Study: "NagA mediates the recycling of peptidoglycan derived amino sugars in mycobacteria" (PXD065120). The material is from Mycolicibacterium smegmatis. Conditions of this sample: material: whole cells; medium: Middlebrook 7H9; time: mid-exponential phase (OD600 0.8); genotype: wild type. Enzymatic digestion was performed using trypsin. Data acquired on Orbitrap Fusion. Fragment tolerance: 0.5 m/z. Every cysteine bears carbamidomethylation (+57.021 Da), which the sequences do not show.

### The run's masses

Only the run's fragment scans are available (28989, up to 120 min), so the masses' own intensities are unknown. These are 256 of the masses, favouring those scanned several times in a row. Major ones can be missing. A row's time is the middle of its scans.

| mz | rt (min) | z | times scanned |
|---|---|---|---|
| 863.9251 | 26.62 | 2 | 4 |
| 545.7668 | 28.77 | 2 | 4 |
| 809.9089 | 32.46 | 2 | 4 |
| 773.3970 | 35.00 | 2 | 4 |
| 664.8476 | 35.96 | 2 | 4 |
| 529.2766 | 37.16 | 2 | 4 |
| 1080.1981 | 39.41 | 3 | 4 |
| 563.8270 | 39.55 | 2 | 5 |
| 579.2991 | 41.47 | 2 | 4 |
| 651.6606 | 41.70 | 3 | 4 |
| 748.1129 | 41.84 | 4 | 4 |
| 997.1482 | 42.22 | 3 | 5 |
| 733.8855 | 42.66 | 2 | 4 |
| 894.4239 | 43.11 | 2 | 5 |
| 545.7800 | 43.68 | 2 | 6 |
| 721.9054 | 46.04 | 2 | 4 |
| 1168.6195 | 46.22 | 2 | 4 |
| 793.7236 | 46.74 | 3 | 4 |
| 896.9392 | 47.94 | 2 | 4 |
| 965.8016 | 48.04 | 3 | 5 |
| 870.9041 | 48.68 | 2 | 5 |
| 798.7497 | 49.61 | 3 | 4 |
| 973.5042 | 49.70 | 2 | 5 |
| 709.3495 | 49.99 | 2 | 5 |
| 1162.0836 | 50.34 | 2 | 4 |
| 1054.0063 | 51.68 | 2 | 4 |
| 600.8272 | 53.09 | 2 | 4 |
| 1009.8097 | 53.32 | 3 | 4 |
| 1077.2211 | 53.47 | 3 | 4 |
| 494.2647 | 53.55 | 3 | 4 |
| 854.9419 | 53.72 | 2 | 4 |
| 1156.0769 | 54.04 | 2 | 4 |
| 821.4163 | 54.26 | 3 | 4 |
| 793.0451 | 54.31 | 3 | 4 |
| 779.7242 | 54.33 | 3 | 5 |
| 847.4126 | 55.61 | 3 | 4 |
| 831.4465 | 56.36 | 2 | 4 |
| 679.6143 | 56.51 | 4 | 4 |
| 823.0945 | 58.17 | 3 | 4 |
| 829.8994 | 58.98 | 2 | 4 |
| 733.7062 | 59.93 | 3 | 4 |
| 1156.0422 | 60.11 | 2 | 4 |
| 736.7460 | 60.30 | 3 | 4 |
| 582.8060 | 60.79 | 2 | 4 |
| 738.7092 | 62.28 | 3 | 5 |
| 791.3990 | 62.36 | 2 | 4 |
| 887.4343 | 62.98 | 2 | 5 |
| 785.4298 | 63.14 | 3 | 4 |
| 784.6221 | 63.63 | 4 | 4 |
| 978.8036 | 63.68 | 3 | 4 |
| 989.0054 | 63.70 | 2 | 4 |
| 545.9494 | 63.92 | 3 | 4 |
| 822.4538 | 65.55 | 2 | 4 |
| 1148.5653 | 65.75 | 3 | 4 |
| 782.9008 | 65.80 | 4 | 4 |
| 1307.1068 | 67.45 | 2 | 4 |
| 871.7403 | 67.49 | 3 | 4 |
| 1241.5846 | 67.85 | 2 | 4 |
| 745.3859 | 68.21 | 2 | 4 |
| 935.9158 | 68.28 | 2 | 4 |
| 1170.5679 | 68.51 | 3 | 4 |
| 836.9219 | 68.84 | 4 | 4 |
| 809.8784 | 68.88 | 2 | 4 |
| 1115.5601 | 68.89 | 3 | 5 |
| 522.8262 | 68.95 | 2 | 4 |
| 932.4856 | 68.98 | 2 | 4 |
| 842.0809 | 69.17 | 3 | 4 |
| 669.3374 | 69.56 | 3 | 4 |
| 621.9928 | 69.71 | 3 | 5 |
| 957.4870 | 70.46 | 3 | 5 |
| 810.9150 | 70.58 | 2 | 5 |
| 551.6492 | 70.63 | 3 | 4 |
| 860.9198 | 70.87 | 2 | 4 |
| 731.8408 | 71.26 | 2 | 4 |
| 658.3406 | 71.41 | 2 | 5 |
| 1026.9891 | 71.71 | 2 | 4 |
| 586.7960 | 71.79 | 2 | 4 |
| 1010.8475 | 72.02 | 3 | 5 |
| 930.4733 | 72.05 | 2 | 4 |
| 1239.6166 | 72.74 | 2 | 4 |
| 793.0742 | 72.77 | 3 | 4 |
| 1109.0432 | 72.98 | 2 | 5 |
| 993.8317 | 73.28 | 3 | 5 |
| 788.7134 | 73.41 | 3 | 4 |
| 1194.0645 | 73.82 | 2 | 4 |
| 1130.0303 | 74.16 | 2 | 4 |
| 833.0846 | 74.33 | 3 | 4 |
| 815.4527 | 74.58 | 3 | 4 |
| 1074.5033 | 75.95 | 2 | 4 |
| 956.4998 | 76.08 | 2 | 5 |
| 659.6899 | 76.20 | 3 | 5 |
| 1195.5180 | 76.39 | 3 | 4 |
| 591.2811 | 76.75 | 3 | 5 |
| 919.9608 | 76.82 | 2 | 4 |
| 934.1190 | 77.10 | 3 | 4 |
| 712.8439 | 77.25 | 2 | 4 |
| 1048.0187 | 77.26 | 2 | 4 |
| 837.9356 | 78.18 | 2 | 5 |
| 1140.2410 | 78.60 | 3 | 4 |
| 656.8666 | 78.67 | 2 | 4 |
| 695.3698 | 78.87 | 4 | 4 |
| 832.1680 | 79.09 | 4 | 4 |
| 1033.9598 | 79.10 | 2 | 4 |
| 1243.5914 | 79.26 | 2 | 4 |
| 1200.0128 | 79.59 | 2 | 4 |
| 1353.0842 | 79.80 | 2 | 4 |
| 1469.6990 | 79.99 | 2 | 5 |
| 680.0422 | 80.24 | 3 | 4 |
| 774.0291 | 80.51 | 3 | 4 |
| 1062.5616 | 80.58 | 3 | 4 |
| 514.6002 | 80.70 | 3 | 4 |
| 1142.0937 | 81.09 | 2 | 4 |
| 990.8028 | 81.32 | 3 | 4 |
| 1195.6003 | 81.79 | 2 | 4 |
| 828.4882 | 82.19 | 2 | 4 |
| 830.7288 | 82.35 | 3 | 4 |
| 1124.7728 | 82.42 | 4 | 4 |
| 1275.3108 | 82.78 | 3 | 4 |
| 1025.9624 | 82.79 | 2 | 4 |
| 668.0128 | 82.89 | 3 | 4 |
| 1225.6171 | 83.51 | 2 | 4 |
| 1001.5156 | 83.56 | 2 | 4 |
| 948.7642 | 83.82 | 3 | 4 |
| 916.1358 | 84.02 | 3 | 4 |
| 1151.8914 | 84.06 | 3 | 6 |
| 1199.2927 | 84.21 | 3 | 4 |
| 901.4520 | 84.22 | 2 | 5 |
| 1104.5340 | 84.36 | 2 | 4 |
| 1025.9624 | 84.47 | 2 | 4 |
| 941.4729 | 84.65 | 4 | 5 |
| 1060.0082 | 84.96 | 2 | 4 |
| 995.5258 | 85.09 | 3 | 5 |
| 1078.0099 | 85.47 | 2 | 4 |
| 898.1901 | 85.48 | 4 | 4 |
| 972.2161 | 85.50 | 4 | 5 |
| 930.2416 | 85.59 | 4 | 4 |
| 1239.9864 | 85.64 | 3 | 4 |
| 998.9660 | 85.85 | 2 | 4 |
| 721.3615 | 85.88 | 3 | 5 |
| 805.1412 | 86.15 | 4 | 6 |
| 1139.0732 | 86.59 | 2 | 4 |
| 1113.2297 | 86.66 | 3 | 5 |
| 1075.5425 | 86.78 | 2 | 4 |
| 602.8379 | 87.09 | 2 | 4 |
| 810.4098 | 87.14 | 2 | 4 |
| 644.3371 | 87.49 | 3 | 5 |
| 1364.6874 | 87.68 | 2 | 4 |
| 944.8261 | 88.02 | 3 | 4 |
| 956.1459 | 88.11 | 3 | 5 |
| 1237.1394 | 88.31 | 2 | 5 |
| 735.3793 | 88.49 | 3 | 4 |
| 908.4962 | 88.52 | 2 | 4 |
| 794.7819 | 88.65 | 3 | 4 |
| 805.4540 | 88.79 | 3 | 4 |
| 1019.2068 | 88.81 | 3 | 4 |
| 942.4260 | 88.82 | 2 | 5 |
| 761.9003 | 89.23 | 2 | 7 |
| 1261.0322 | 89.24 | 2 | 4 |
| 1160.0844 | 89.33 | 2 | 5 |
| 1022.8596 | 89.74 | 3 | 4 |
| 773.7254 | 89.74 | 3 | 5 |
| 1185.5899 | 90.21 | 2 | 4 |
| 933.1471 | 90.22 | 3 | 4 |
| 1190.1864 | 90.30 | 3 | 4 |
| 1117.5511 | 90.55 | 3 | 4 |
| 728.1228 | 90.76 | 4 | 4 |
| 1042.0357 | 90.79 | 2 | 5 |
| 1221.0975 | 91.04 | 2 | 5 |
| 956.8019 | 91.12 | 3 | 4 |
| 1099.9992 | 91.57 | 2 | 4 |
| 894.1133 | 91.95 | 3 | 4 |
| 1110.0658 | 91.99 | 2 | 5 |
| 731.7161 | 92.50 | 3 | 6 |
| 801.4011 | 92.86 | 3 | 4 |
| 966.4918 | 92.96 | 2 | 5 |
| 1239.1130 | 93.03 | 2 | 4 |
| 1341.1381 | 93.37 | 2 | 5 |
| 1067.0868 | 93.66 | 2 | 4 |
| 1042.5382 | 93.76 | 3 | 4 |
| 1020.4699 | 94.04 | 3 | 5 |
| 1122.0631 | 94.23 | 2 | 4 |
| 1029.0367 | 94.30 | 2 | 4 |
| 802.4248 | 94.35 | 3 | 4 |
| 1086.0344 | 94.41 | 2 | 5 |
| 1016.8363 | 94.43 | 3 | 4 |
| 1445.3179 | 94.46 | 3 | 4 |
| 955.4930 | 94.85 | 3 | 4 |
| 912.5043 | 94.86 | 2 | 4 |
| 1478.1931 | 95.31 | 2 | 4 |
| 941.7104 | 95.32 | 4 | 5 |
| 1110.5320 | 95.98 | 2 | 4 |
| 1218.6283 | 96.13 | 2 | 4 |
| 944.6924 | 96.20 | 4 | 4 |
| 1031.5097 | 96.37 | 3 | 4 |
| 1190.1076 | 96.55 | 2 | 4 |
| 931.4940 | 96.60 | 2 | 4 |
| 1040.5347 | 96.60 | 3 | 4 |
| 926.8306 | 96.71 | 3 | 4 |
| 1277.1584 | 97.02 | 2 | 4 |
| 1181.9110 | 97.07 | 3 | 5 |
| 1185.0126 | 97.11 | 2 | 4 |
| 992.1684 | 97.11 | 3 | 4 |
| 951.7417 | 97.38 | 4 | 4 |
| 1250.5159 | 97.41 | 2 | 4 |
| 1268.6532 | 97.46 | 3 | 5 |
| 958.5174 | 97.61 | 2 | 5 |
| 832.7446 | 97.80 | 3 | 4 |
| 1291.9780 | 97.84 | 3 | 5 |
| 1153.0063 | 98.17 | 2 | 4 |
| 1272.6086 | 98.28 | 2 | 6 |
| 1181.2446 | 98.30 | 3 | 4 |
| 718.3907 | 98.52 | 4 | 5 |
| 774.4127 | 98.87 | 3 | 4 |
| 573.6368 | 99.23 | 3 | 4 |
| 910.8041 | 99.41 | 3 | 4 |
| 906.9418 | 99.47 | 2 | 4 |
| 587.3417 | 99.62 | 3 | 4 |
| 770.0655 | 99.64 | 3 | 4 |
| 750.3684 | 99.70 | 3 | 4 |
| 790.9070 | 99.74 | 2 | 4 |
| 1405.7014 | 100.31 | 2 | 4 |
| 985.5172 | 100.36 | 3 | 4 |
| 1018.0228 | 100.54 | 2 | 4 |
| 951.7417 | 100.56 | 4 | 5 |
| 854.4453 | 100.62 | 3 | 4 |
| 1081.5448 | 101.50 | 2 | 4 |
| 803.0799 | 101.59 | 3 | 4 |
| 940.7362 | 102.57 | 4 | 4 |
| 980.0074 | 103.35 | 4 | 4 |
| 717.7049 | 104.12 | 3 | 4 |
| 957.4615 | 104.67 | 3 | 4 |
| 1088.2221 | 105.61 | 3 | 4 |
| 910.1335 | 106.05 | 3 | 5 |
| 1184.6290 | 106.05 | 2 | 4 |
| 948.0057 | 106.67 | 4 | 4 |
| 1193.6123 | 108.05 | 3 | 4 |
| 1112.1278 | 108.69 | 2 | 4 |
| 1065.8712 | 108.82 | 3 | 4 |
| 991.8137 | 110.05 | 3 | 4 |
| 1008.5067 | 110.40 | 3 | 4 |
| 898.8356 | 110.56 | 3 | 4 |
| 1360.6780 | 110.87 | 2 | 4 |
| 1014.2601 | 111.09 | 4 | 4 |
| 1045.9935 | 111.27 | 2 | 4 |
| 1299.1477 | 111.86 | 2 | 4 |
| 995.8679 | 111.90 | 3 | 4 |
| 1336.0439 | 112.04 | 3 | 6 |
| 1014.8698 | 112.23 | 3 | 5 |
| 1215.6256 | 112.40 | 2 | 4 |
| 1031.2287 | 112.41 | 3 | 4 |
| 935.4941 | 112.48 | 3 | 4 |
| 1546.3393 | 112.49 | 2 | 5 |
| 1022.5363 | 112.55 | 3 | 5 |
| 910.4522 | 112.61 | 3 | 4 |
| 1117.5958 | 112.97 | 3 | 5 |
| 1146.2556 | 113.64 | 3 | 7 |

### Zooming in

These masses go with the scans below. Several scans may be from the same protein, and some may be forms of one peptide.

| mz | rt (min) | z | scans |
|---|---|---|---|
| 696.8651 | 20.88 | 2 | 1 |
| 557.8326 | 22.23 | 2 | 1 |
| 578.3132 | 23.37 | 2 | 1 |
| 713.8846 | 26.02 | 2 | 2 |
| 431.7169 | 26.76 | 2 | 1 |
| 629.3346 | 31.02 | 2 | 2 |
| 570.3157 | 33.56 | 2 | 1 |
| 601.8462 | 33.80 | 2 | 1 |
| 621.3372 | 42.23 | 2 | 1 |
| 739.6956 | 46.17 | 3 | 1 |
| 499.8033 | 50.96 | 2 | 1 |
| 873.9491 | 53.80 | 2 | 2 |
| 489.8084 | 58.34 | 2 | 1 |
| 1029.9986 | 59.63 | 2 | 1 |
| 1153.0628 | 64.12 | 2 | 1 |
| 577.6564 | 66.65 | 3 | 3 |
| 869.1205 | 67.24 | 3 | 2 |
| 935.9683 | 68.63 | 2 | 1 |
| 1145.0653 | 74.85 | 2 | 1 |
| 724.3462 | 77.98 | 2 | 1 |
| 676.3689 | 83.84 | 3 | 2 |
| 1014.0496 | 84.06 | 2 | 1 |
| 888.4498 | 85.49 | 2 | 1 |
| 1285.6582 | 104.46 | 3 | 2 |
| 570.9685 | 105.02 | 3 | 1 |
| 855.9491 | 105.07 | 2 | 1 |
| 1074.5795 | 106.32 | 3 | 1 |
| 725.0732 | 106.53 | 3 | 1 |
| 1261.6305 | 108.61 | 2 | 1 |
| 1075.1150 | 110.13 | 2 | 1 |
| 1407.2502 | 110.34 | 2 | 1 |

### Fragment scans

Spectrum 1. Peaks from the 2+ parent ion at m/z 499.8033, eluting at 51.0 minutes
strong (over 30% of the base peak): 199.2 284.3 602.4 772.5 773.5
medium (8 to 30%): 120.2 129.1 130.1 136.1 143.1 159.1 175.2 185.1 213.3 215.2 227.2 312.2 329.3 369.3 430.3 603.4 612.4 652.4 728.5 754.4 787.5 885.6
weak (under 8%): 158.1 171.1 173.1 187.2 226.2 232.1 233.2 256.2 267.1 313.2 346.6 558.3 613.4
What each peak is:
175.2  y1 +R
232.1  y2 +G
329.3  y3 +P
430.3  y4 +T
602.4  y6 +TA
772.5  y8 +GL
885.6  y9 +L
227.2  b2 +LL
284.3  b3 +G
158.1  y1-NH3
215.2  y2-NH3
312.2  y3-NH3
754.4  y8-H2O
652.4  b7-H2O
199.2  a2
256.2  a3
369.3  a4
603.4  y6 isotope
773.5  y8 isotope
Proposed sequence: LLGLTATPGR
Confidence: firm, 99%
Protein: Type III restriction enzyme (MSMEI_1204, I7F7X4)

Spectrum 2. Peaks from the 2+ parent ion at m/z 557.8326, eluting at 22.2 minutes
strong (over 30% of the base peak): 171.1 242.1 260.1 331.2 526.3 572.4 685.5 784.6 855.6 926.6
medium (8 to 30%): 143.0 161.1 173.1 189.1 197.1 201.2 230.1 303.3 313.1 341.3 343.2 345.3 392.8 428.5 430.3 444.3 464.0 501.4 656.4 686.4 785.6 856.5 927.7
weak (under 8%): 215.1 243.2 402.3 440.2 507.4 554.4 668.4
What each peak is:
345.3  y3 +PTK
501.4  y4 +R
572.4  y5 +A
685.5  y6 +I
343.2  y6++
784.6  y7 +V
392.8  y7++
855.6  y8 +A
428.5  y8++
926.6  y9 +A
464.0  y9++
507.4  y10++ +S
189.1  b2 +TS
260.1  b3 +A
331.2  b4 +A
430.3  b5 +V
554.4  y5-H2O
668.4  y6-NH3
171.1  b2-H2O
313.1  b4-H2O
161.1  a2
303.3  a4
402.3  a5
686.4  y6 isotope
785.6  y7 isotope
856.5  y8 isotope
927.7  y9 isotope
Proposed sequence: TSAAVIARPTK
Confidence: firm, 99%
Protein: Type III restriction enzyme (MSMEI_1204, I7F7X4)

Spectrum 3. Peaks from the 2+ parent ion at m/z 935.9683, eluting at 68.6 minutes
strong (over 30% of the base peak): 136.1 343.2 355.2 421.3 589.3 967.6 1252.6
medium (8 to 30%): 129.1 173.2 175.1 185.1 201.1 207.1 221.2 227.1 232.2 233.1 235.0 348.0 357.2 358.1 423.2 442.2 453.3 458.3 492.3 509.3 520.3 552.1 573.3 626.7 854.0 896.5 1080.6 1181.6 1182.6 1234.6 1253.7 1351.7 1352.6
What each peak is:
175.1  y1 +R
343.2  y3 +PA
458.3  y4 +D
573.3  y5 +D
896.5  y8 +SHV
967.6  y9 +A
1080.6  y10 +L
1181.6  y11 +T
1252.6  y12 +A
1351.7  y13 +V
221.2  b2 +YG
421.3  b4 +AE
520.3  b5 +V
1234.6  y12-H2O
492.3  a5
1182.6  y11 isotope
1253.7  y12 isotope
1352.6  y13 isotope
Proposed sequence: YGAEVVATLASHVDDPAR
Confidence: firm, 99%
Protein: Aminotransferase class-III (MSMEG_5211, A0R2R8)

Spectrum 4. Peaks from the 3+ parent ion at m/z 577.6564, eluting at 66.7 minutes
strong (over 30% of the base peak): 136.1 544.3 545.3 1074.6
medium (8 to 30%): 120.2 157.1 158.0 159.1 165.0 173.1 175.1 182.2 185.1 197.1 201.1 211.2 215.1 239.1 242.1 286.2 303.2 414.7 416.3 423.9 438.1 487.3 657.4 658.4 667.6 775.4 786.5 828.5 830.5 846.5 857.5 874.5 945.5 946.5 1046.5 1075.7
What each peak is:
175.1  y1 +R
303.2  y3 +AG
416.3  y4 +L
487.3  y5 +A
544.3  y6 +G
657.4  y7 +L
786.5  y8 +E
857.5  y9 +A
775.4  b7
874.5  b8 +V
438.1  b8++
945.5  b9 +A
1074.6  b10 +E
157.1  y1-H2O
215.1  y2-NH3
286.2  y3-NH3
828.5  y16-H2O++
136.1  imm(Y)
545.3  y6 isotope
946.5  b9 isotope
1075.7  b10 isotope
Proposed sequence: GYLRPSTVAELGALAGR
Confidence: firm, 99%
Protein: Aminotransferase class-III (MSMEG_5211, A0R2R8)

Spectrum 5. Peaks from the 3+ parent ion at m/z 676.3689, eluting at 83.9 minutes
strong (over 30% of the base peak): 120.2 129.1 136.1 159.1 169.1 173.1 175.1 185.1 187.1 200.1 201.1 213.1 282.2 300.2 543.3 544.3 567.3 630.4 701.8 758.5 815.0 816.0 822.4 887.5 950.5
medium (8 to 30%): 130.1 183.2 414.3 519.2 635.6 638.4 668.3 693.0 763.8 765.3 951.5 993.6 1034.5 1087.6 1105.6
What each peak is:
175.1  y1 +R
567.3  y4 +QTY
638.4  y5 +A
822.4  y7 +AI
950.5  y8 +Q
1087.6  y9 +H
701.8  y12++ +DEA
758.5  y13++ +I
815.0  y14++ +I
187.1  b2 +VS
300.2  b3 +L
693.0  y12-H2O++
169.1  b2-H2O
282.2  b3-H2O
159.1  a2
635.6  y11-H2O++ or y11-NH3++
136.1  imm(Y)
951.5  y8 isotope
Proposed sequence: VSLVIIDEAHQAIAQTYR
Confidence: firm, 99%
Protein: Type III restriction enzyme (MSMEI_1204, I7F7X4)

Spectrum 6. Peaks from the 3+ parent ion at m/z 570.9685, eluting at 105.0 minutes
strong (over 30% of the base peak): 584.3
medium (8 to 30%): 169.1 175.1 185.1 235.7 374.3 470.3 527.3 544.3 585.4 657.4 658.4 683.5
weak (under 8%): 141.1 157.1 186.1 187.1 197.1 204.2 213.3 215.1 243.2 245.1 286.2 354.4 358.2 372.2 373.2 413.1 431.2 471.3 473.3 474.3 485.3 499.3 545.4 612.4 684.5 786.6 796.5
What each peak is:
175.1  y1 +R
470.3  y4 +PVV
235.7  y4++
527.3  y5 +G
584.3  y6 +G
683.5  y7 +V
796.5  y8 +L
187.1  b2 +AD
431.2  b4 +DE
544.3  b5 +L
657.4  b6 +L
157.1  y1-H2O
169.1  b2-H2O
413.1  b4-H2O
612.4  b12-H2O++
545.4  b5 isotope
585.4  y6 isotope
684.5  y7 isotope
Proposed sequence: ADDELLEELVGGPVVR
Confidence: firm, 99%
Protein: Type III restriction enzyme (MSMEI_1204, I7F7X4)

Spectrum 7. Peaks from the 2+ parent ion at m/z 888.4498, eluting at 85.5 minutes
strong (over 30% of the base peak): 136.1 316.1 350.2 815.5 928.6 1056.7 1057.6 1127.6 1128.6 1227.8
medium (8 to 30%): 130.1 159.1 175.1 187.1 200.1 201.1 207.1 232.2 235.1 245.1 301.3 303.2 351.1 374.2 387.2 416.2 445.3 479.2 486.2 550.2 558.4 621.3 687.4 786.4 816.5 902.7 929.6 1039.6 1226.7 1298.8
What each peak is:
175.1  y1 +R
232.2  y2 +G
303.2  y3 +A
374.2  y4 +A
445.3  y5 +A
558.4  y6 +L
687.4  y7 +E
815.5  y8 +Q
928.6  y9 +I
1056.7  y10 +Q
1127.6  y11 +A
1226.7  y12 +V
235.1  b2 +YA
350.2  b3 +D
479.2  b4 +E
550.2  b5 +A
1039.6  y10-NH3
207.1  a2
621.3  a6
816.5  y8 isotope
929.6  y9 isotope
1128.6  y11 isotope
Proposed sequence: YADEAVAQIQELAAAGR
Confidence: firm, 99%
Protein: Aminotransferase class-III (MSMEG_5211, A0R2R8)

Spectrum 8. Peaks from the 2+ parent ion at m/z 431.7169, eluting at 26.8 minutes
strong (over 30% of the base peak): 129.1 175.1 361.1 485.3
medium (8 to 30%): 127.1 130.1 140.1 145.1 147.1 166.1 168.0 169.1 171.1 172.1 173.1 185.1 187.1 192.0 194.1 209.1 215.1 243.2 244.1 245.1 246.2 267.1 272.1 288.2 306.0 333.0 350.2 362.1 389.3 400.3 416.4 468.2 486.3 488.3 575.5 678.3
What each peak is:
175.1  y1 +R
288.2  y2 +L
389.3  y3 +T
488.3  y4 +V
575.5  y5 +S
173.1  b2 +DG
145.1  a2
Proposed sequence: DGDSVTLR
Confidence: firm, 99%
Protein: Aminotransferase class-III (MSMEG_5211, A0R2R8)

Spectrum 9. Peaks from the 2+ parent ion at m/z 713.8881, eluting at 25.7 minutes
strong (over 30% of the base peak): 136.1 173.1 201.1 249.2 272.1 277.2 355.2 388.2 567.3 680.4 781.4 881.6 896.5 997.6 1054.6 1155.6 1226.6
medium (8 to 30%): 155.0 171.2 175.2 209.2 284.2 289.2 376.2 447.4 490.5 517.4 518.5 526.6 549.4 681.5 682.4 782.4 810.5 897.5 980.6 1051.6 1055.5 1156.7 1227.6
What each peak is:
355.2  y3 +HAK
567.3  y5 +PD
682.4  y6 +D
810.5  y7 +K
881.6  y8 +A
980.6  y9 +V
1051.6  y10 +A
526.6  y10++
277.2  b2 +YL
376.2  b3 +V
447.4  b4 +A
201.1  y2-NH3
517.4  y10-H2O++
1054.6  b10-H2O
249.2  a2
Proposed sequence: YLVAVAKDPDHAK
Confidence: firm, 99%
Protein: Fumarate reductase/succinate dehydrogenase (MSMEI_3570, I7FMU0)

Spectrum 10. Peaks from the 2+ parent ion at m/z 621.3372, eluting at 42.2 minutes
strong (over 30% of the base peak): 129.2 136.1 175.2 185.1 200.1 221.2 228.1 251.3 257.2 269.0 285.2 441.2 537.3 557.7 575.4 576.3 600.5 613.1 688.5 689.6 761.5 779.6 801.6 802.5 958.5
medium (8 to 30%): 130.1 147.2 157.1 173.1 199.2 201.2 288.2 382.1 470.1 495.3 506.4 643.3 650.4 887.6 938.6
What each peak is:
175.2  y1 +R
575.4  y5
688.5  y6 +I
801.6  y7 +I
938.6  y8 +H
470.1  y8++
173.1  b2 +TA
441.2  b4 +MH
157.1  y1-H2O
650.4  b6-NH3
288.2  y2 or y5++
689.6  y6 isotope
Proposed sequence: TAMHIIASELR
Confidence: firm, 99%
Protein: Type III restriction enzyme (MSMEI_1204, I7F7X4)

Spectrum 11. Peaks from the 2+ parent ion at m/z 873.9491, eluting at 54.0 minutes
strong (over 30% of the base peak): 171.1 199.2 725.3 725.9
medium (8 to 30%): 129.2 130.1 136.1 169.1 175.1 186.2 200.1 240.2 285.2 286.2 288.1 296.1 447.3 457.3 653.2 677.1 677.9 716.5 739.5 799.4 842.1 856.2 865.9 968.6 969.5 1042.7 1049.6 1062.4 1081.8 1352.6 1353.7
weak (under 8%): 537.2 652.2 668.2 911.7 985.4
What each peak is:
447.3  y4
911.7  y8
968.6  y9 +G
1352.6  y13
677.1  y13++
725.3  y14++ +P
199.2  b2 +VV
129.2  y1-H2O
716.5  y14-H2O++
171.1  a2
136.1  imm(Y)
969.5  y9 isotope
Proposed sequence: VVVPPGTEGLSYTGNEK
Confidence: good, 90%
Protein: Fumarate reductase/succinate dehydrogenase (MSMEI_3570, I7FMU0)

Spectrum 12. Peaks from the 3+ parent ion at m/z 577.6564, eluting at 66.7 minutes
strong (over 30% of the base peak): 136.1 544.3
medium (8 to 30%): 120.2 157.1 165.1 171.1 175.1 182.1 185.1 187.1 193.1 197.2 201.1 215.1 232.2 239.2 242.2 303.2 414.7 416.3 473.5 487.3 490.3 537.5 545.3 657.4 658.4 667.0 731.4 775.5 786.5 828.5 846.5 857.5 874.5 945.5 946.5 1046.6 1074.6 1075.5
The same precursor as scan 4 and at about the same time. The peaks in common include that scan's y1, y3, y4, y5, y6, y7, y8 and y9.
What each peak is:
175.1  y1 +R
232.2  y2 +G
303.2  y3 +A
416.3  y4 +L
487.3  y5 +A
544.3  y6 +G
657.4  y7 +L
786.5  y8 +E
857.5  y9 +A
490.3  b4
775.5  b7 +PST
874.5  b8 +V
945.5  b9 +A
473.5  b9++
1074.6  b10 +E
215.1  y2-NH3
828.5  y16-H2O++
193.1  a2
136.1  imm(Y)
545.3  y6 isotope
946.5  b9 isotope
1075.5  b10 isotope
Proposed sequence: GYLRPSTVAELGALAGR
Confidence: firm, 99%
Protein: Aminotransferase class-III (MSMEG_5211, A0R2R8)

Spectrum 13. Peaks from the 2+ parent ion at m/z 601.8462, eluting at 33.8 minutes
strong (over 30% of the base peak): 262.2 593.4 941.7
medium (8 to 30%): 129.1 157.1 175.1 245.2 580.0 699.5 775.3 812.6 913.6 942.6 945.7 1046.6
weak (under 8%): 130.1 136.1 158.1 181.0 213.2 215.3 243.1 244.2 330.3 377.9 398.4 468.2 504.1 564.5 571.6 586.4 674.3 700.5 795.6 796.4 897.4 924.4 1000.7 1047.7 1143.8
What each peak is:
175.1  y1 +R
262.2  y2 +S
674.3  y6
775.3  y7 +T
945.7  y9 +AV
1046.6  y10 +T
586.4  b6
699.5  b7 +L
812.6  b8 +L
941.7  b9 +E
157.1  y1-H2O
244.2  y2-H2O
245.2  y2-NH3
795.6  b8-NH3
129.1  a1
913.6  a9
1000.7  a10
700.5  b7 isotope
942.6  b9 isotope
1047.7  y10 isotope
Proposed sequence: RTAVTGLLESR
Confidence: firm, 99%
Protein: Aminotransferase class-III (MSMEG_5211, A0R2R8)

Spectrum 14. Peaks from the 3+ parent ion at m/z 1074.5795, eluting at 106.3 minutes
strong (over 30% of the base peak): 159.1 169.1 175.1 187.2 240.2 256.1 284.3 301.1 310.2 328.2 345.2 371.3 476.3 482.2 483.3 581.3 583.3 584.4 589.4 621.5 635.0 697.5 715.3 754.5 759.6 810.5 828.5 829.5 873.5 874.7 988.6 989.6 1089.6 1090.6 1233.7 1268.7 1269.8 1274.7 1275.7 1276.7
What each peak is:
175.1  y1 +R
345.2  y3 +AV
476.3  y4 +M
589.4  y5 +I
759.6  y7 +GI
873.5  y8 +N
988.6  y9 +D
1089.6  y10 +T
1274.7  y12 +GQ
301.1  b2 +YH
715.3  b6
828.5  b7 +L
1268.7  b11
635.0  b11++
754.5  b14++ +PAA
829.5  b7 isotope
989.6  y9 isotope
1269.8  b11 isotope
Proposed sequence: YHSLTILPETLPAALEVVGQTDNGIIMAVR
Confidence: firm, 99%
Protein: Anthranilate synthase component II trpG (trpG, I7FCA3)

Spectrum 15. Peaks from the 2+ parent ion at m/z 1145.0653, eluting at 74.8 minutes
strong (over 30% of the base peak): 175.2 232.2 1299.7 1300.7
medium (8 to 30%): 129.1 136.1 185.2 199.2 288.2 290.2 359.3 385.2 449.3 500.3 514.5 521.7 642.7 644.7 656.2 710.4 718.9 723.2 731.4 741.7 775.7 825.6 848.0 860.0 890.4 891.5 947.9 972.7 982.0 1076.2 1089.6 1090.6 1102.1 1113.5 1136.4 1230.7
What each peak is:
175.2  y1 +R
232.2  y2 +G
890.4  y8
1089.6  y10 +AQ
1299.7  y12 +PI
718.9  y13++ +H
449.3  b4
500.3  y4-NH3
1136.4  p-H2O++
1090.6  y10 isotope
1300.7  y12 isotope
Proposed sequence: FTEAFGVTHPIAQGGMQWVGR
Confidence: good, 90%
Protein: 2-nitropropane dioxygenase NPD (MSMEI_5048, I7G701)

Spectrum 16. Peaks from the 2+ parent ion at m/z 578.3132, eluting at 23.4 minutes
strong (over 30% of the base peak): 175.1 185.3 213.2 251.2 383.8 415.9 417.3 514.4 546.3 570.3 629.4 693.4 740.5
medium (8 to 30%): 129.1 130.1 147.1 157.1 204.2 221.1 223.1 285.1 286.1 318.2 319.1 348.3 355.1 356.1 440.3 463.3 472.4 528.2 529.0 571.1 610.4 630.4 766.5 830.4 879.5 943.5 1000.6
What each peak is:
147.1  y1 +K
204.2  y2 +G
348.3  y4 +GS
546.3  y6 +PT
693.4  y7 +M(ox)
830.4  y8 +H
415.9  y8++
943.5  y9 +L
472.4  y9++
529.0  y10++ +L
213.2  b2 +VL
463.3  b4 +LH
610.4  b5 +M(ox)
129.1  y1-H2O
185.3  a2
Proposed sequence: VLLHM(ox)PTGSGK
Confidence: firm, 99%
Protein: Type III restriction enzyme (MSMEI_1204, I7F7X4)

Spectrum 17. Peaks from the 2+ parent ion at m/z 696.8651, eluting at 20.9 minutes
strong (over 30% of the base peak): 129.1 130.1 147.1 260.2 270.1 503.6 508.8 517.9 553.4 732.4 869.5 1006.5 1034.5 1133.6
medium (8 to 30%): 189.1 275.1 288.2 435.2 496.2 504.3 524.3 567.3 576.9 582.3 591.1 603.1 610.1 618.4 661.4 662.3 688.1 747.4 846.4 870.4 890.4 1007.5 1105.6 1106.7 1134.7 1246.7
What each peak is:
147.1  y1 +K
618.4  y6
732.4  y7 +N
869.5  y8 +H
435.2  y8++
1006.5  y9 +H
503.6  y9++
1105.6  y10 +V
553.4  y10++
603.1  y11++ +V
189.1  b2 +TS
288.2  b3 +V
524.3  b5 +VH
661.4  b6 +H
890.4  b8 +ND
1034.5  b10 +SG
517.9  b10++
1133.6  b11 +V
567.3  b11++
1246.7  b12 +L
129.1  y1-H2O
270.1  b3-H2O
496.2  a5
747.4  a7
260.2  y2 or a3
688.1  p-H2O++
870.4  y8 isotope
1007.5  y9 isotope
1106.7  y10 isotope
1134.7  b11 isotope
Proposed sequence: TSVVHHNDSGVLK
Confidence: firm, 99%
Protein: Anthranilate synthase component II trpG (trpG, I7FCA3)

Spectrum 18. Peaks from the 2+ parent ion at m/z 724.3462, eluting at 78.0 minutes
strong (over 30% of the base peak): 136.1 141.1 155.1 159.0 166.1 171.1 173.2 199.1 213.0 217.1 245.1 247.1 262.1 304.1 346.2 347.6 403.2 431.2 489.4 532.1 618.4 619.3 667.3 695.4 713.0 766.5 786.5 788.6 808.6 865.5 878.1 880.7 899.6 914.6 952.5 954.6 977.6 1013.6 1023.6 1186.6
What each peak is:
304.1  y2 +ER
667.3  y5 +EFS
766.5  y6 +V
865.5  y7 +V
952.5  y8 +S
1023.6  y9 +A
1186.6  y10 +Y
262.1  b2 +FN
245.1  b2-NH3
136.1  imm(Y)
Proposed sequence: FNYASVVEFSER
Confidence: firm, 99%
Protein: Aminotransferase class-III (MSMEG_5211, A0R2R8)

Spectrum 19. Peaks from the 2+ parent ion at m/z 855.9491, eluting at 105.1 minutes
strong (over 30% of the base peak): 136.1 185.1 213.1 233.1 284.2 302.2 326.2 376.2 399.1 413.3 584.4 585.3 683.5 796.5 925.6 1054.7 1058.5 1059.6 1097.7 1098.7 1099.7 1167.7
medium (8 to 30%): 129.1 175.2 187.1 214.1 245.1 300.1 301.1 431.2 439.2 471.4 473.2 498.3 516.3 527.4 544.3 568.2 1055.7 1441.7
Same neutral mass as scan 6, in a different charge state and at about the same time. The peaks in common include scan 6's b2, b4, b5, y1, y5, y6, y7 and y8.
What each peak is:
175.2  y1 +R
527.4  y5
584.4  y6 +G
683.5  y7 +V
796.5  y8 +L
399.1  y8++
925.6  y9 +E
1054.7  y10 +E
1167.7  y11 +L
187.1  b2 +AD
302.2  b3 +D
431.2  b4 +E
544.3  b5 +L
284.2  b3-H2O
516.3  a5
585.3  y6 isotope
1055.7  y10 isotope
Proposed sequence: ADDELLEELVGGPVVR
Confidence: firm, 99%
Protein: Type III restriction enzyme (MSMEI_1204, I7F7X4)

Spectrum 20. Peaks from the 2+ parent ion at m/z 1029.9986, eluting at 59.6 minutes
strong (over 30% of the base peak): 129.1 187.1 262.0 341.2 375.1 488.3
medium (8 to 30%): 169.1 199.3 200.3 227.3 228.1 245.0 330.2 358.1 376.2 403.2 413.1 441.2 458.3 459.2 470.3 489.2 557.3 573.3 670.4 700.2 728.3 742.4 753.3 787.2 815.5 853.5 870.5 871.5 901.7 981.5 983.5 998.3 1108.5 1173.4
What each peak is:
187.1  y2 +PA
227.3  b2 +LL
341.2  b3 +N
488.3  b4 +M(ox)
169.1  y2-H2O
470.3  b4-H2O
670.4  b6-H2O
742.4  b7-NH3
199.3  a2
573.3  a5
489.2  b4 isotope
Proposed sequence: LLNM(ox)ISADEPDAEKETVPA
Confidence: tentative, 60%
Other possibilities: something unlisted [tentative, 40%]
Protein: 2-nitropropane dioxygenase NPD (MSMEI_5048, I7G701), if the peptide is right

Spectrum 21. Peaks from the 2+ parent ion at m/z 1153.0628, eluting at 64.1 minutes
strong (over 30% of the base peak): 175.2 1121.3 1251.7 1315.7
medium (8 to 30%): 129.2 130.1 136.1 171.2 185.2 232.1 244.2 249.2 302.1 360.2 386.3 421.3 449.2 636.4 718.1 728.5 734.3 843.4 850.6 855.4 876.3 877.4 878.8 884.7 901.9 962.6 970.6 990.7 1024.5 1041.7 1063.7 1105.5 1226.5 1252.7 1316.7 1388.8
Against scan 15, this peptide measures about 15.99 Da heavier. The peaks in common include that scan's b4, y1 and y2. Moved by the same mass: that scan's y10 to 1105.5, y12 to 1315.7.
What each peak is:
175.2  y1 +R
232.1  y2 +G
1105.5  y10
1315.7  y12 +PI
855.4  y16++
249.2  b2 +FT
449.2  b4 +EA
636.4  b12++
360.2  b3-H2O
734.3  b7-H2O
421.3  a4
1316.7  y12 isotope
Proposed sequence: FTEAFGVTHPIAQGGM(ox)QWVGR
Confidence: good, 90%
Protein: 2-nitropropane dioxygenase NPD (MSMEI_5048, I7G701)

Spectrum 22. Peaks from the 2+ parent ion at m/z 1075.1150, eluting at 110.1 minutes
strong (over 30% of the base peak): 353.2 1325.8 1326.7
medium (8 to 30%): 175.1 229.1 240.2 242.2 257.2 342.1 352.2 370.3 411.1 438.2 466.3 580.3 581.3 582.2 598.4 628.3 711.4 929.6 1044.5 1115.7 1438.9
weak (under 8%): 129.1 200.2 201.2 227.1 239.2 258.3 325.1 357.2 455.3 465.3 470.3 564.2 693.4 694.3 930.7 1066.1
What each peak is:
175.1  y1 +R
628.3  y6
929.6  y9 +ATE
1044.5  y10 +D
1115.7  y11 +A
1325.8  y13 +PI
1438.9  y14 +L
257.2  b2 +QQ
370.3  b3 +L
598.4  b5 +LD
711.4  b6 +L
239.2  b2-H2O
240.2  b2-NH3
352.2  b3-H2O
353.2  b3-NH3
465.3  b4-H2O
466.3  b4-NH3
580.3  b5-H2O
581.3  b5-NH3
693.4  b6-H2O
229.1  a2
342.1  a3
455.3  a4
1066.1  p-H2O++
582.2  b5-NH3 isotope
930.7  y9 isotope
1326.7  y13 isotope
Proposed sequence: QQLLDLLPIADATEVAGLLR
Confidence: firm, 99%
Protein: Type III restriction enzyme (MSMEI_1204, I7F7X4)

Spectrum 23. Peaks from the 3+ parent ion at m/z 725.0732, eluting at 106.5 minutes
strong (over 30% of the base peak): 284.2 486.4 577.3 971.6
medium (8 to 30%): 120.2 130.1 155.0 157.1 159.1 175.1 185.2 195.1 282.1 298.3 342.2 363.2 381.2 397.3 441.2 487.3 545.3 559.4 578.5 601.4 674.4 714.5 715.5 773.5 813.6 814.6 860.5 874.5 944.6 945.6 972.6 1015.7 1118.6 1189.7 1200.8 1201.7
What each peak is:
486.4  y4
601.4  y5 +D
714.5  y6 +I
813.6  y7 +V
944.6  y8 +M
1015.7  y9 +A
1200.8  y12 +GGA
195.1  b2 +GH
282.1  b3 +S
381.2  b4 +V
577.3  b6 +PV
674.4  b7 +P
860.5  b9 +GE
130.1  y1-NH3
363.2  b4-H2O
559.4  b6-H2O
578.5  b6 isotope
715.5  y6 isotope
814.6  y7 isotope
1201.7  y12 isotope
Proposed sequence: GHSVPVPGELGGAAMVIDLLLK
Confidence: firm, 99%
Protein: Fumarate reductase/succinate dehydrogenase (MSMEI_3570, I7FMU0)

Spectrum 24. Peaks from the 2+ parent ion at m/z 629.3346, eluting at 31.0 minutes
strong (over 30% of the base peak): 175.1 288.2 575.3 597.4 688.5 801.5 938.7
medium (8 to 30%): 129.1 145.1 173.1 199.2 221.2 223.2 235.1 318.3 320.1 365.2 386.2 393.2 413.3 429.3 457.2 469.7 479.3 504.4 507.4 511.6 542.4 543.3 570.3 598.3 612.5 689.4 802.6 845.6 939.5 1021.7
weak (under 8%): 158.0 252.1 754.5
Compared with scan 10, the neutral mass is about 15.99 Da heavier. Recurring here: scan 10's b2, y1, y5, y6, y7, y8 and y8++. Moved by the same mass: that scan's b4 to 457.2.
What each peak is:
175.1  y1 +R
288.2  y2 +L
504.4  y4 +SE
575.3  y5 +A
688.5  y6 +I
801.5  y7 +I
938.7  y8 +H
469.7  y8++
173.1  b2 +TA
320.1  b3 +M(ox)
457.2  b4 +H
570.3  b5 +I
754.5  b7 +IA
158.0  y1-NH3
145.1  a2
429.3  a4
542.4  b10++ or a5
689.4  y6 isotope
802.6  y7 isotope
939.5  y8 isotope
Proposed sequence: TAM(ox)HIIASELR
Confidence: firm, 99%
Protein: Type III restriction enzyme (MSMEI_1204, I7F7X4)

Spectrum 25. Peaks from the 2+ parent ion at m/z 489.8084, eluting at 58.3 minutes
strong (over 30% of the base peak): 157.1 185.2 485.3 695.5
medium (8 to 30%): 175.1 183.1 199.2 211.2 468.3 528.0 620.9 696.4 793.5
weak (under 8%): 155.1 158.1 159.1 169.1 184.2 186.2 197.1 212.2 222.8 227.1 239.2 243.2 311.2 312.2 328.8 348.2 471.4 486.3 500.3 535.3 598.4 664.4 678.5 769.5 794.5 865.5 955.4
What each peak is:
175.1  y1 +R
485.3  y4 +PNV
243.2  y4++
598.4  y5 +I
695.5  y6 +P
348.2  y6++
865.5  y8 +AV
185.2  b2 +IA
468.3  y4-NH3
678.5  y6-NH3
157.1  a2
486.3  y4 isotope
696.4  y6 isotope
Proposed sequence: IAVPIPNVR
Confidence: firm, 99%
Protein: Aminotransferase class-III (MSMEG_5211, A0R2R8)

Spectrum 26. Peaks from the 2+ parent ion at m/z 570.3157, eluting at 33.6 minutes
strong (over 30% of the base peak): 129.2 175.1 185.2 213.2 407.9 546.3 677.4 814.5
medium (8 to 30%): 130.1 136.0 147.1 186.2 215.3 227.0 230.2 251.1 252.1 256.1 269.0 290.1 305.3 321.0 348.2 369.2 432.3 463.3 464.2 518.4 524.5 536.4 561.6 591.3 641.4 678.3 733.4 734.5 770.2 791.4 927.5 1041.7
Relative to scan 16, this peptide measures about 16.00 Da lighter. Shared peaks include that scan's b2, b4, y1, y4 and y6. Shifted by that mass, divided by the ion's charge: scan 16's y7 to 677.4, y8 to 814.5, y8++ to 407.9, y9 to 927.5.
What each peak is:
147.1  y1 +K
348.2  y4 +GSG
546.3  y6 +PT
677.4  y7 +M
814.5  y8 +H
407.9  y8++
927.5  y9 +L
213.2  b2 +VL
463.3  b4 +LH
129.2  y1-H2O
432.3  y5-NH3
185.2  a2
561.6  p-H2O++
678.3  y7 isotope
Proposed sequence: VLLHMPTGSGK
Confidence: firm, 99%
Protein: Type III restriction enzyme (MSMEI_1204, I7F7X4)

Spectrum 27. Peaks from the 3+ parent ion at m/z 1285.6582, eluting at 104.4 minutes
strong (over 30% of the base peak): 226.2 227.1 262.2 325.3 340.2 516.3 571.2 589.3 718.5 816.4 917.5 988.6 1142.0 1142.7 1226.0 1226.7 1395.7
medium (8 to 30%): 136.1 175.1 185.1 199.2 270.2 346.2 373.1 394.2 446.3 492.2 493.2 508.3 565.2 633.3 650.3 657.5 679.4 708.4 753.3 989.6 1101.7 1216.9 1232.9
What each peak is:
346.2  y3 +QAK
516.3  y5 +GL
679.4  y6 +Y
340.2  y6++
816.4  y7 +H
917.5  y8 +T
988.6  y9 +A
1101.7  y10 +L
1142.0  y21++
1226.0  y23++ +PA
492.2  b5
753.3  b7 +NF
270.2  b3-H2O
589.3  b6-NH3
136.1  imm(Y)
989.6  y9 isotope
Proposed sequence: STVGFNFLAEPELPAPQVSEAQAEQILATHYGLQAK
Confidence: good, 90%
Protein: Aminotransferase class-III (MSMEG_5211, A0R2R8)

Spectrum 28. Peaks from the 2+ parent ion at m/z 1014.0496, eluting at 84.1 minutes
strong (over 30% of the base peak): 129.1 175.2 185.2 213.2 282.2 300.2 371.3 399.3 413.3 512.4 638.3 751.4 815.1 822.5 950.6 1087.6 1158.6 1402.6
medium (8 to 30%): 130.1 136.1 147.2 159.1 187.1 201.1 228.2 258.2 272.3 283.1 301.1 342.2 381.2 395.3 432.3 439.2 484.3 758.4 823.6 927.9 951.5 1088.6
The same neutral mass as scan 5, in a different charge state and at about the same time. The peaks in common include scan 5's b3, y1, y5, y7, y8, y9, y13++ and y14++.
What each peak is:
175.2  y1 +R
439.2  y3 +TY
638.3  y5 +AQ
751.4  y6 +I
822.5  y7 +A
950.6  y8 +Q
1087.6  y9 +H
1158.6  y10 +A
1402.6  y12 +DE
758.4  y13++ +I
815.1  y14++ +I
187.1  b2 +VS
300.2  b3 +L
399.3  b4 +V
512.4  b5 +I
282.2  b3-H2O
381.2  b4-H2O
159.1  a2
272.3  a3
371.3  a4
484.3  a5
136.1  imm(Y)
951.5  y8 isotope
1088.6  y9 isotope
Proposed sequence: VSLVIIDEAHQAIAQTYR
Confidence: firm, 99%
Protein: Type III restriction enzyme (MSMEI_1204, I7F7X4)

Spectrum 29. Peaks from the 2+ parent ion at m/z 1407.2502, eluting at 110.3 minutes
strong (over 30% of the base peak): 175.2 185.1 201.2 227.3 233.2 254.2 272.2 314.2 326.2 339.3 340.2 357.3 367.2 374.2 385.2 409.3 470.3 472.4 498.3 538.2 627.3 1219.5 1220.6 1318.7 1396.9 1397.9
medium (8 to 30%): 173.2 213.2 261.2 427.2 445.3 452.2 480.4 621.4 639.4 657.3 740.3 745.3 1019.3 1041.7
What each peak is:
175.2  y1 +R
472.4  y4 +LAL
745.3  y7 +ASD
1219.5  y12
1318.7  y13 +V
185.1  b2 +LA
272.2  b3 +S
385.2  b4 +L
498.3  b5 +L
657.3  y6-NH3
254.2  b3-H2O
367.2  b4-H2O
480.4  b5-H2O
357.3  a4
470.3  a5
1220.6  y12 isotope
Proposed sequence: LASLLPDPLDTVFLVNSGSEASDLALR
Confidence: good, 90%
Protein: Aminotransferase class-III (MSMEG_5211, A0R2R8)

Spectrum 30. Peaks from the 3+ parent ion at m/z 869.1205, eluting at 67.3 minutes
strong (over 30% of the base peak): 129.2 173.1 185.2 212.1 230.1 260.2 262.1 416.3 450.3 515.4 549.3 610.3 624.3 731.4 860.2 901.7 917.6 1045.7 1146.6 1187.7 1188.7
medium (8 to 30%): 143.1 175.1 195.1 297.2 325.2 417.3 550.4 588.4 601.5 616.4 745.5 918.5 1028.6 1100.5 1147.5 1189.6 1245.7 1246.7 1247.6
What each peak is:
260.2  y2 +LK
416.3  y4 +GV
515.4  y5 +V
616.4  y6 +T
745.5  y7 +E
917.6  y9 +GD
1045.7  y10 +Q
1146.6  y11 +T
1245.7  y12 +V
1188.7  y22++
143.1  b2 +AA
230.1  b3 +S
1100.5  b11
624.3  b12++ +F
129.2  y1-H2O
1028.6  y10-NH3
212.1  b3-H2O
325.2  b4-H2O
417.3  y4 isotope
918.5  y9 isotope
1147.5  y11 isotope
Proposed sequence: AASLGSQQDKNFLVTQGDETVGVLK
Confidence: firm, 99%
Protein: Aminotransferase class-III (MSMEG_5211, A0R2R8)

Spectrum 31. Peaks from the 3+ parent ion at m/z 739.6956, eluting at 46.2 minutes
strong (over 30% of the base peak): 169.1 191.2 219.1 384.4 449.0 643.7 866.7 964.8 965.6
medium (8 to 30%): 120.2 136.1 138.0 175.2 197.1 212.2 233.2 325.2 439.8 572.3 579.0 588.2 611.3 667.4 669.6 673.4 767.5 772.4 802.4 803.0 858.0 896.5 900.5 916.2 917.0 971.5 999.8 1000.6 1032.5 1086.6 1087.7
What each peak is:
175.2  y1 +R
767.5  y6
384.4  y6++
896.5  y7 +E
449.0  y7++
588.2  y9++ +YD
669.6  y10++ +Y
802.4  y12++ +EH
866.7  y13++ +Q
916.2  y14++ +V
611.3  y14+++
964.8  y15++ +P
643.7  y15+++
999.8  y16++ +A
667.4  y16+++
219.1  b2 +AF
579.0  y9-H2O++
191.2  a2
120.2  imm(F)
136.1  imm(Y)
Proposed sequence: AFAPVQEHYYDEPPRIER
Confidence: firm, 99%
Protein: Aminotransferase class-III (MSMEG_5211, A0R2R8)

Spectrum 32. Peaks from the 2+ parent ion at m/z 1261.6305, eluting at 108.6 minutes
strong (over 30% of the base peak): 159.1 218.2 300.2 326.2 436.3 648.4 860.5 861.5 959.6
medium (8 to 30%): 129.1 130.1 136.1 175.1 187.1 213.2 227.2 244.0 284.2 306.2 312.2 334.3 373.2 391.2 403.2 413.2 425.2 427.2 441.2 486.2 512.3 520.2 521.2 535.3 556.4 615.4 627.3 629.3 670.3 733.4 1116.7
What each peak is:
218.2  y2 +AK
436.3  y4 +SM
535.3  y5 +V
648.4  y6 +I
860.5  y8 +PD
959.6  y9 +V
300.2  b3 +LGE
486.2  b4 +W
129.1  y1-H2O
615.4  b5-H2O
159.1  imm(W)
861.5  y8 isotope
Proposed sequence: LGEWFWGFQQQGVVPDIVSMAK
Confidence: good, 90%
Protein: Aminotransferase class-III (MSMEG_5211, A0R2R8)

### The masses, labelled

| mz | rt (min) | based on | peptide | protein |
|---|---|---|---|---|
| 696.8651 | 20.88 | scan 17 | TSVVHHNDSGVLK | trpG |
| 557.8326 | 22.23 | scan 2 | TSAAVIARPTK | Type III restriction enzyme (I7F7X4) |
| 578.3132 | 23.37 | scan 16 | VLLHM(ox)PTGSGK | Type III restriction enzyme (I7F7X4) |
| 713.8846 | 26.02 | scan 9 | YLVAVAKDPDHAK | Fumarate reductase/succinate dehydrogenase (I7FMU0) |
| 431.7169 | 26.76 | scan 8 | DGDSVTLR | Aminotransferase class-III (A0R2R8) |
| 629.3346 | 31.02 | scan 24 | TAM(ox)HIIASELR | Type III restriction enzyme (I7F7X4) |
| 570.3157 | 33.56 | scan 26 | VLLHMPTGSGK | Type III restriction enzyme (I7F7X4) |
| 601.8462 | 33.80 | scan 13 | RTAVTGLLESR | Aminotransferase class-III (A0R2R8) |
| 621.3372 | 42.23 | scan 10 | TAMHIIASELR | Type III restriction enzyme (I7F7X4) |
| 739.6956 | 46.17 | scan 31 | AFAPVQEHYYDEPPRIER | Aminotransferase class-III (A0R2R8) |
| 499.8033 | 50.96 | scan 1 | LLGLTATPGR | Type III restriction enzyme (I7F7X4) |
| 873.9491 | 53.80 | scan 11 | VVVPPGTEGLSYTGNEK | Fumarate reductase/succinate dehydrogenase (I7FMU0) |
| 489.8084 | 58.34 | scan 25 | IAVPIPNVR | Aminotransferase class-III (A0R2R8) |
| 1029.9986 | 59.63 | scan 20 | LLNM(ox)ISADEPDAEKETVPA (uncertain) | 2-nitropropane dioxygenase NPD (I7G701), if the peptide is right |
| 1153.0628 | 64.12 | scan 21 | FTEAFGVTHPIAQGGM(ox)QWVGR | 2-nitropropane dioxygenase NPD (I7G701) |
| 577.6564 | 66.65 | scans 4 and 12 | GYLRPSTVAELGALAGR | Aminotransferase class-III (A0R2R8) |
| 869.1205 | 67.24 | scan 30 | AASLGSQQDKNFLVTQGDETVGVLK | Aminotransferase class-III (A0R2R8) |
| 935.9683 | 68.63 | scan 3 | YGAEVVATLASHVDDPAR | Aminotransferase class-III (A0R2R8) |
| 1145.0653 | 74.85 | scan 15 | FTEAFGVTHPIAQGGMQWVGR | 2-nitropropane dioxygenase NPD (I7G701) |
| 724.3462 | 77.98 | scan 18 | FNYASVVEFSER | Aminotransferase class-III (A0R2R8) |
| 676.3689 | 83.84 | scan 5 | VSLVIIDEAHQAIAQTYR | Type III restriction enzyme (I7F7X4) |
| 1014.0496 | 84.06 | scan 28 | VSLVIIDEAHQAIAQTYR | Type III restriction enzyme (I7F7X4) |
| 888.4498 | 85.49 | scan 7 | YADEAVAQIQELAAAGR | Aminotransferase class-III (A0R2R8) |
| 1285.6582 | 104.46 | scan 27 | STVGFNFLAEPELPAPQVSEAQAEQILATHYGLQAK | Aminotransferase class-III (A0R2R8) |
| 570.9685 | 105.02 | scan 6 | ADDELLEELVGGPVVR | Type III restriction enzyme (I7F7X4) |
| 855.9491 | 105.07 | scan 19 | ADDELLEELVGGPVVR | Type III restriction enzyme (I7F7X4) |
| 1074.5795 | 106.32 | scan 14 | YHSLTILPETLPAALEVVGQTDNGIIMAVR | trpG |
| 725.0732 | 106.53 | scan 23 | GHSVPVPGELGGAAMVIDLLLK | Fumarate reductase/succinate dehydrogenase (I7FMU0) |
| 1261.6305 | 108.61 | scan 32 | LGEWFWGFQQQGVVPDIVSMAK | Aminotransferase class-III (A0R2R8) |
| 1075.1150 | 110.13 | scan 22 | QQLLDLLPIADATEVAGLLR | Type III restriction enzyme (I7F7X4) |
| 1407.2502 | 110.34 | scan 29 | LASLLPDPLDTVFLVNSGSEASDLALR | Aminotransferase class-III (A0R2R8) |

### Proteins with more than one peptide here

- Scans 1, 2, 5, 6, 10, 16, 19, 22, 24, 26 and 28: 7 peptides of Type III restriction enzyme (MSMEI_1204, I7F7X4). These scans cover residues 42-57, 93-112, 188-198, 201-211, 293-310, 325-334 and 505-515 of its 566 residues.
- Scans 3, 4, 7, 8, 12, 13, 18, 25, 27, 29, 30, 31 and 32: 12 peptides of Aminotransferase class-III (MSMEG_5211, A0R2R8). These scans cover residues 6-66, 96-104, 108-118, 139-155, 178-195, 472-479, 562-579, 627-665, 732-748 and 798-819 of its 977 residues.
- Scans 9, 11 and 23: 3 peptides of Fumarate reductase/succinate dehydrogenase (MSMEI_3570, I7FMU0). These scans cover residues 93-105, 136-152 and 166-187 of its 499 residues.
- Scans 14 and 17: 2 peptides of Anthranilate synthase component II trpG (trpG, I7FCA3). These scans cover residues 111-123 and 134-163 of its 224 residues.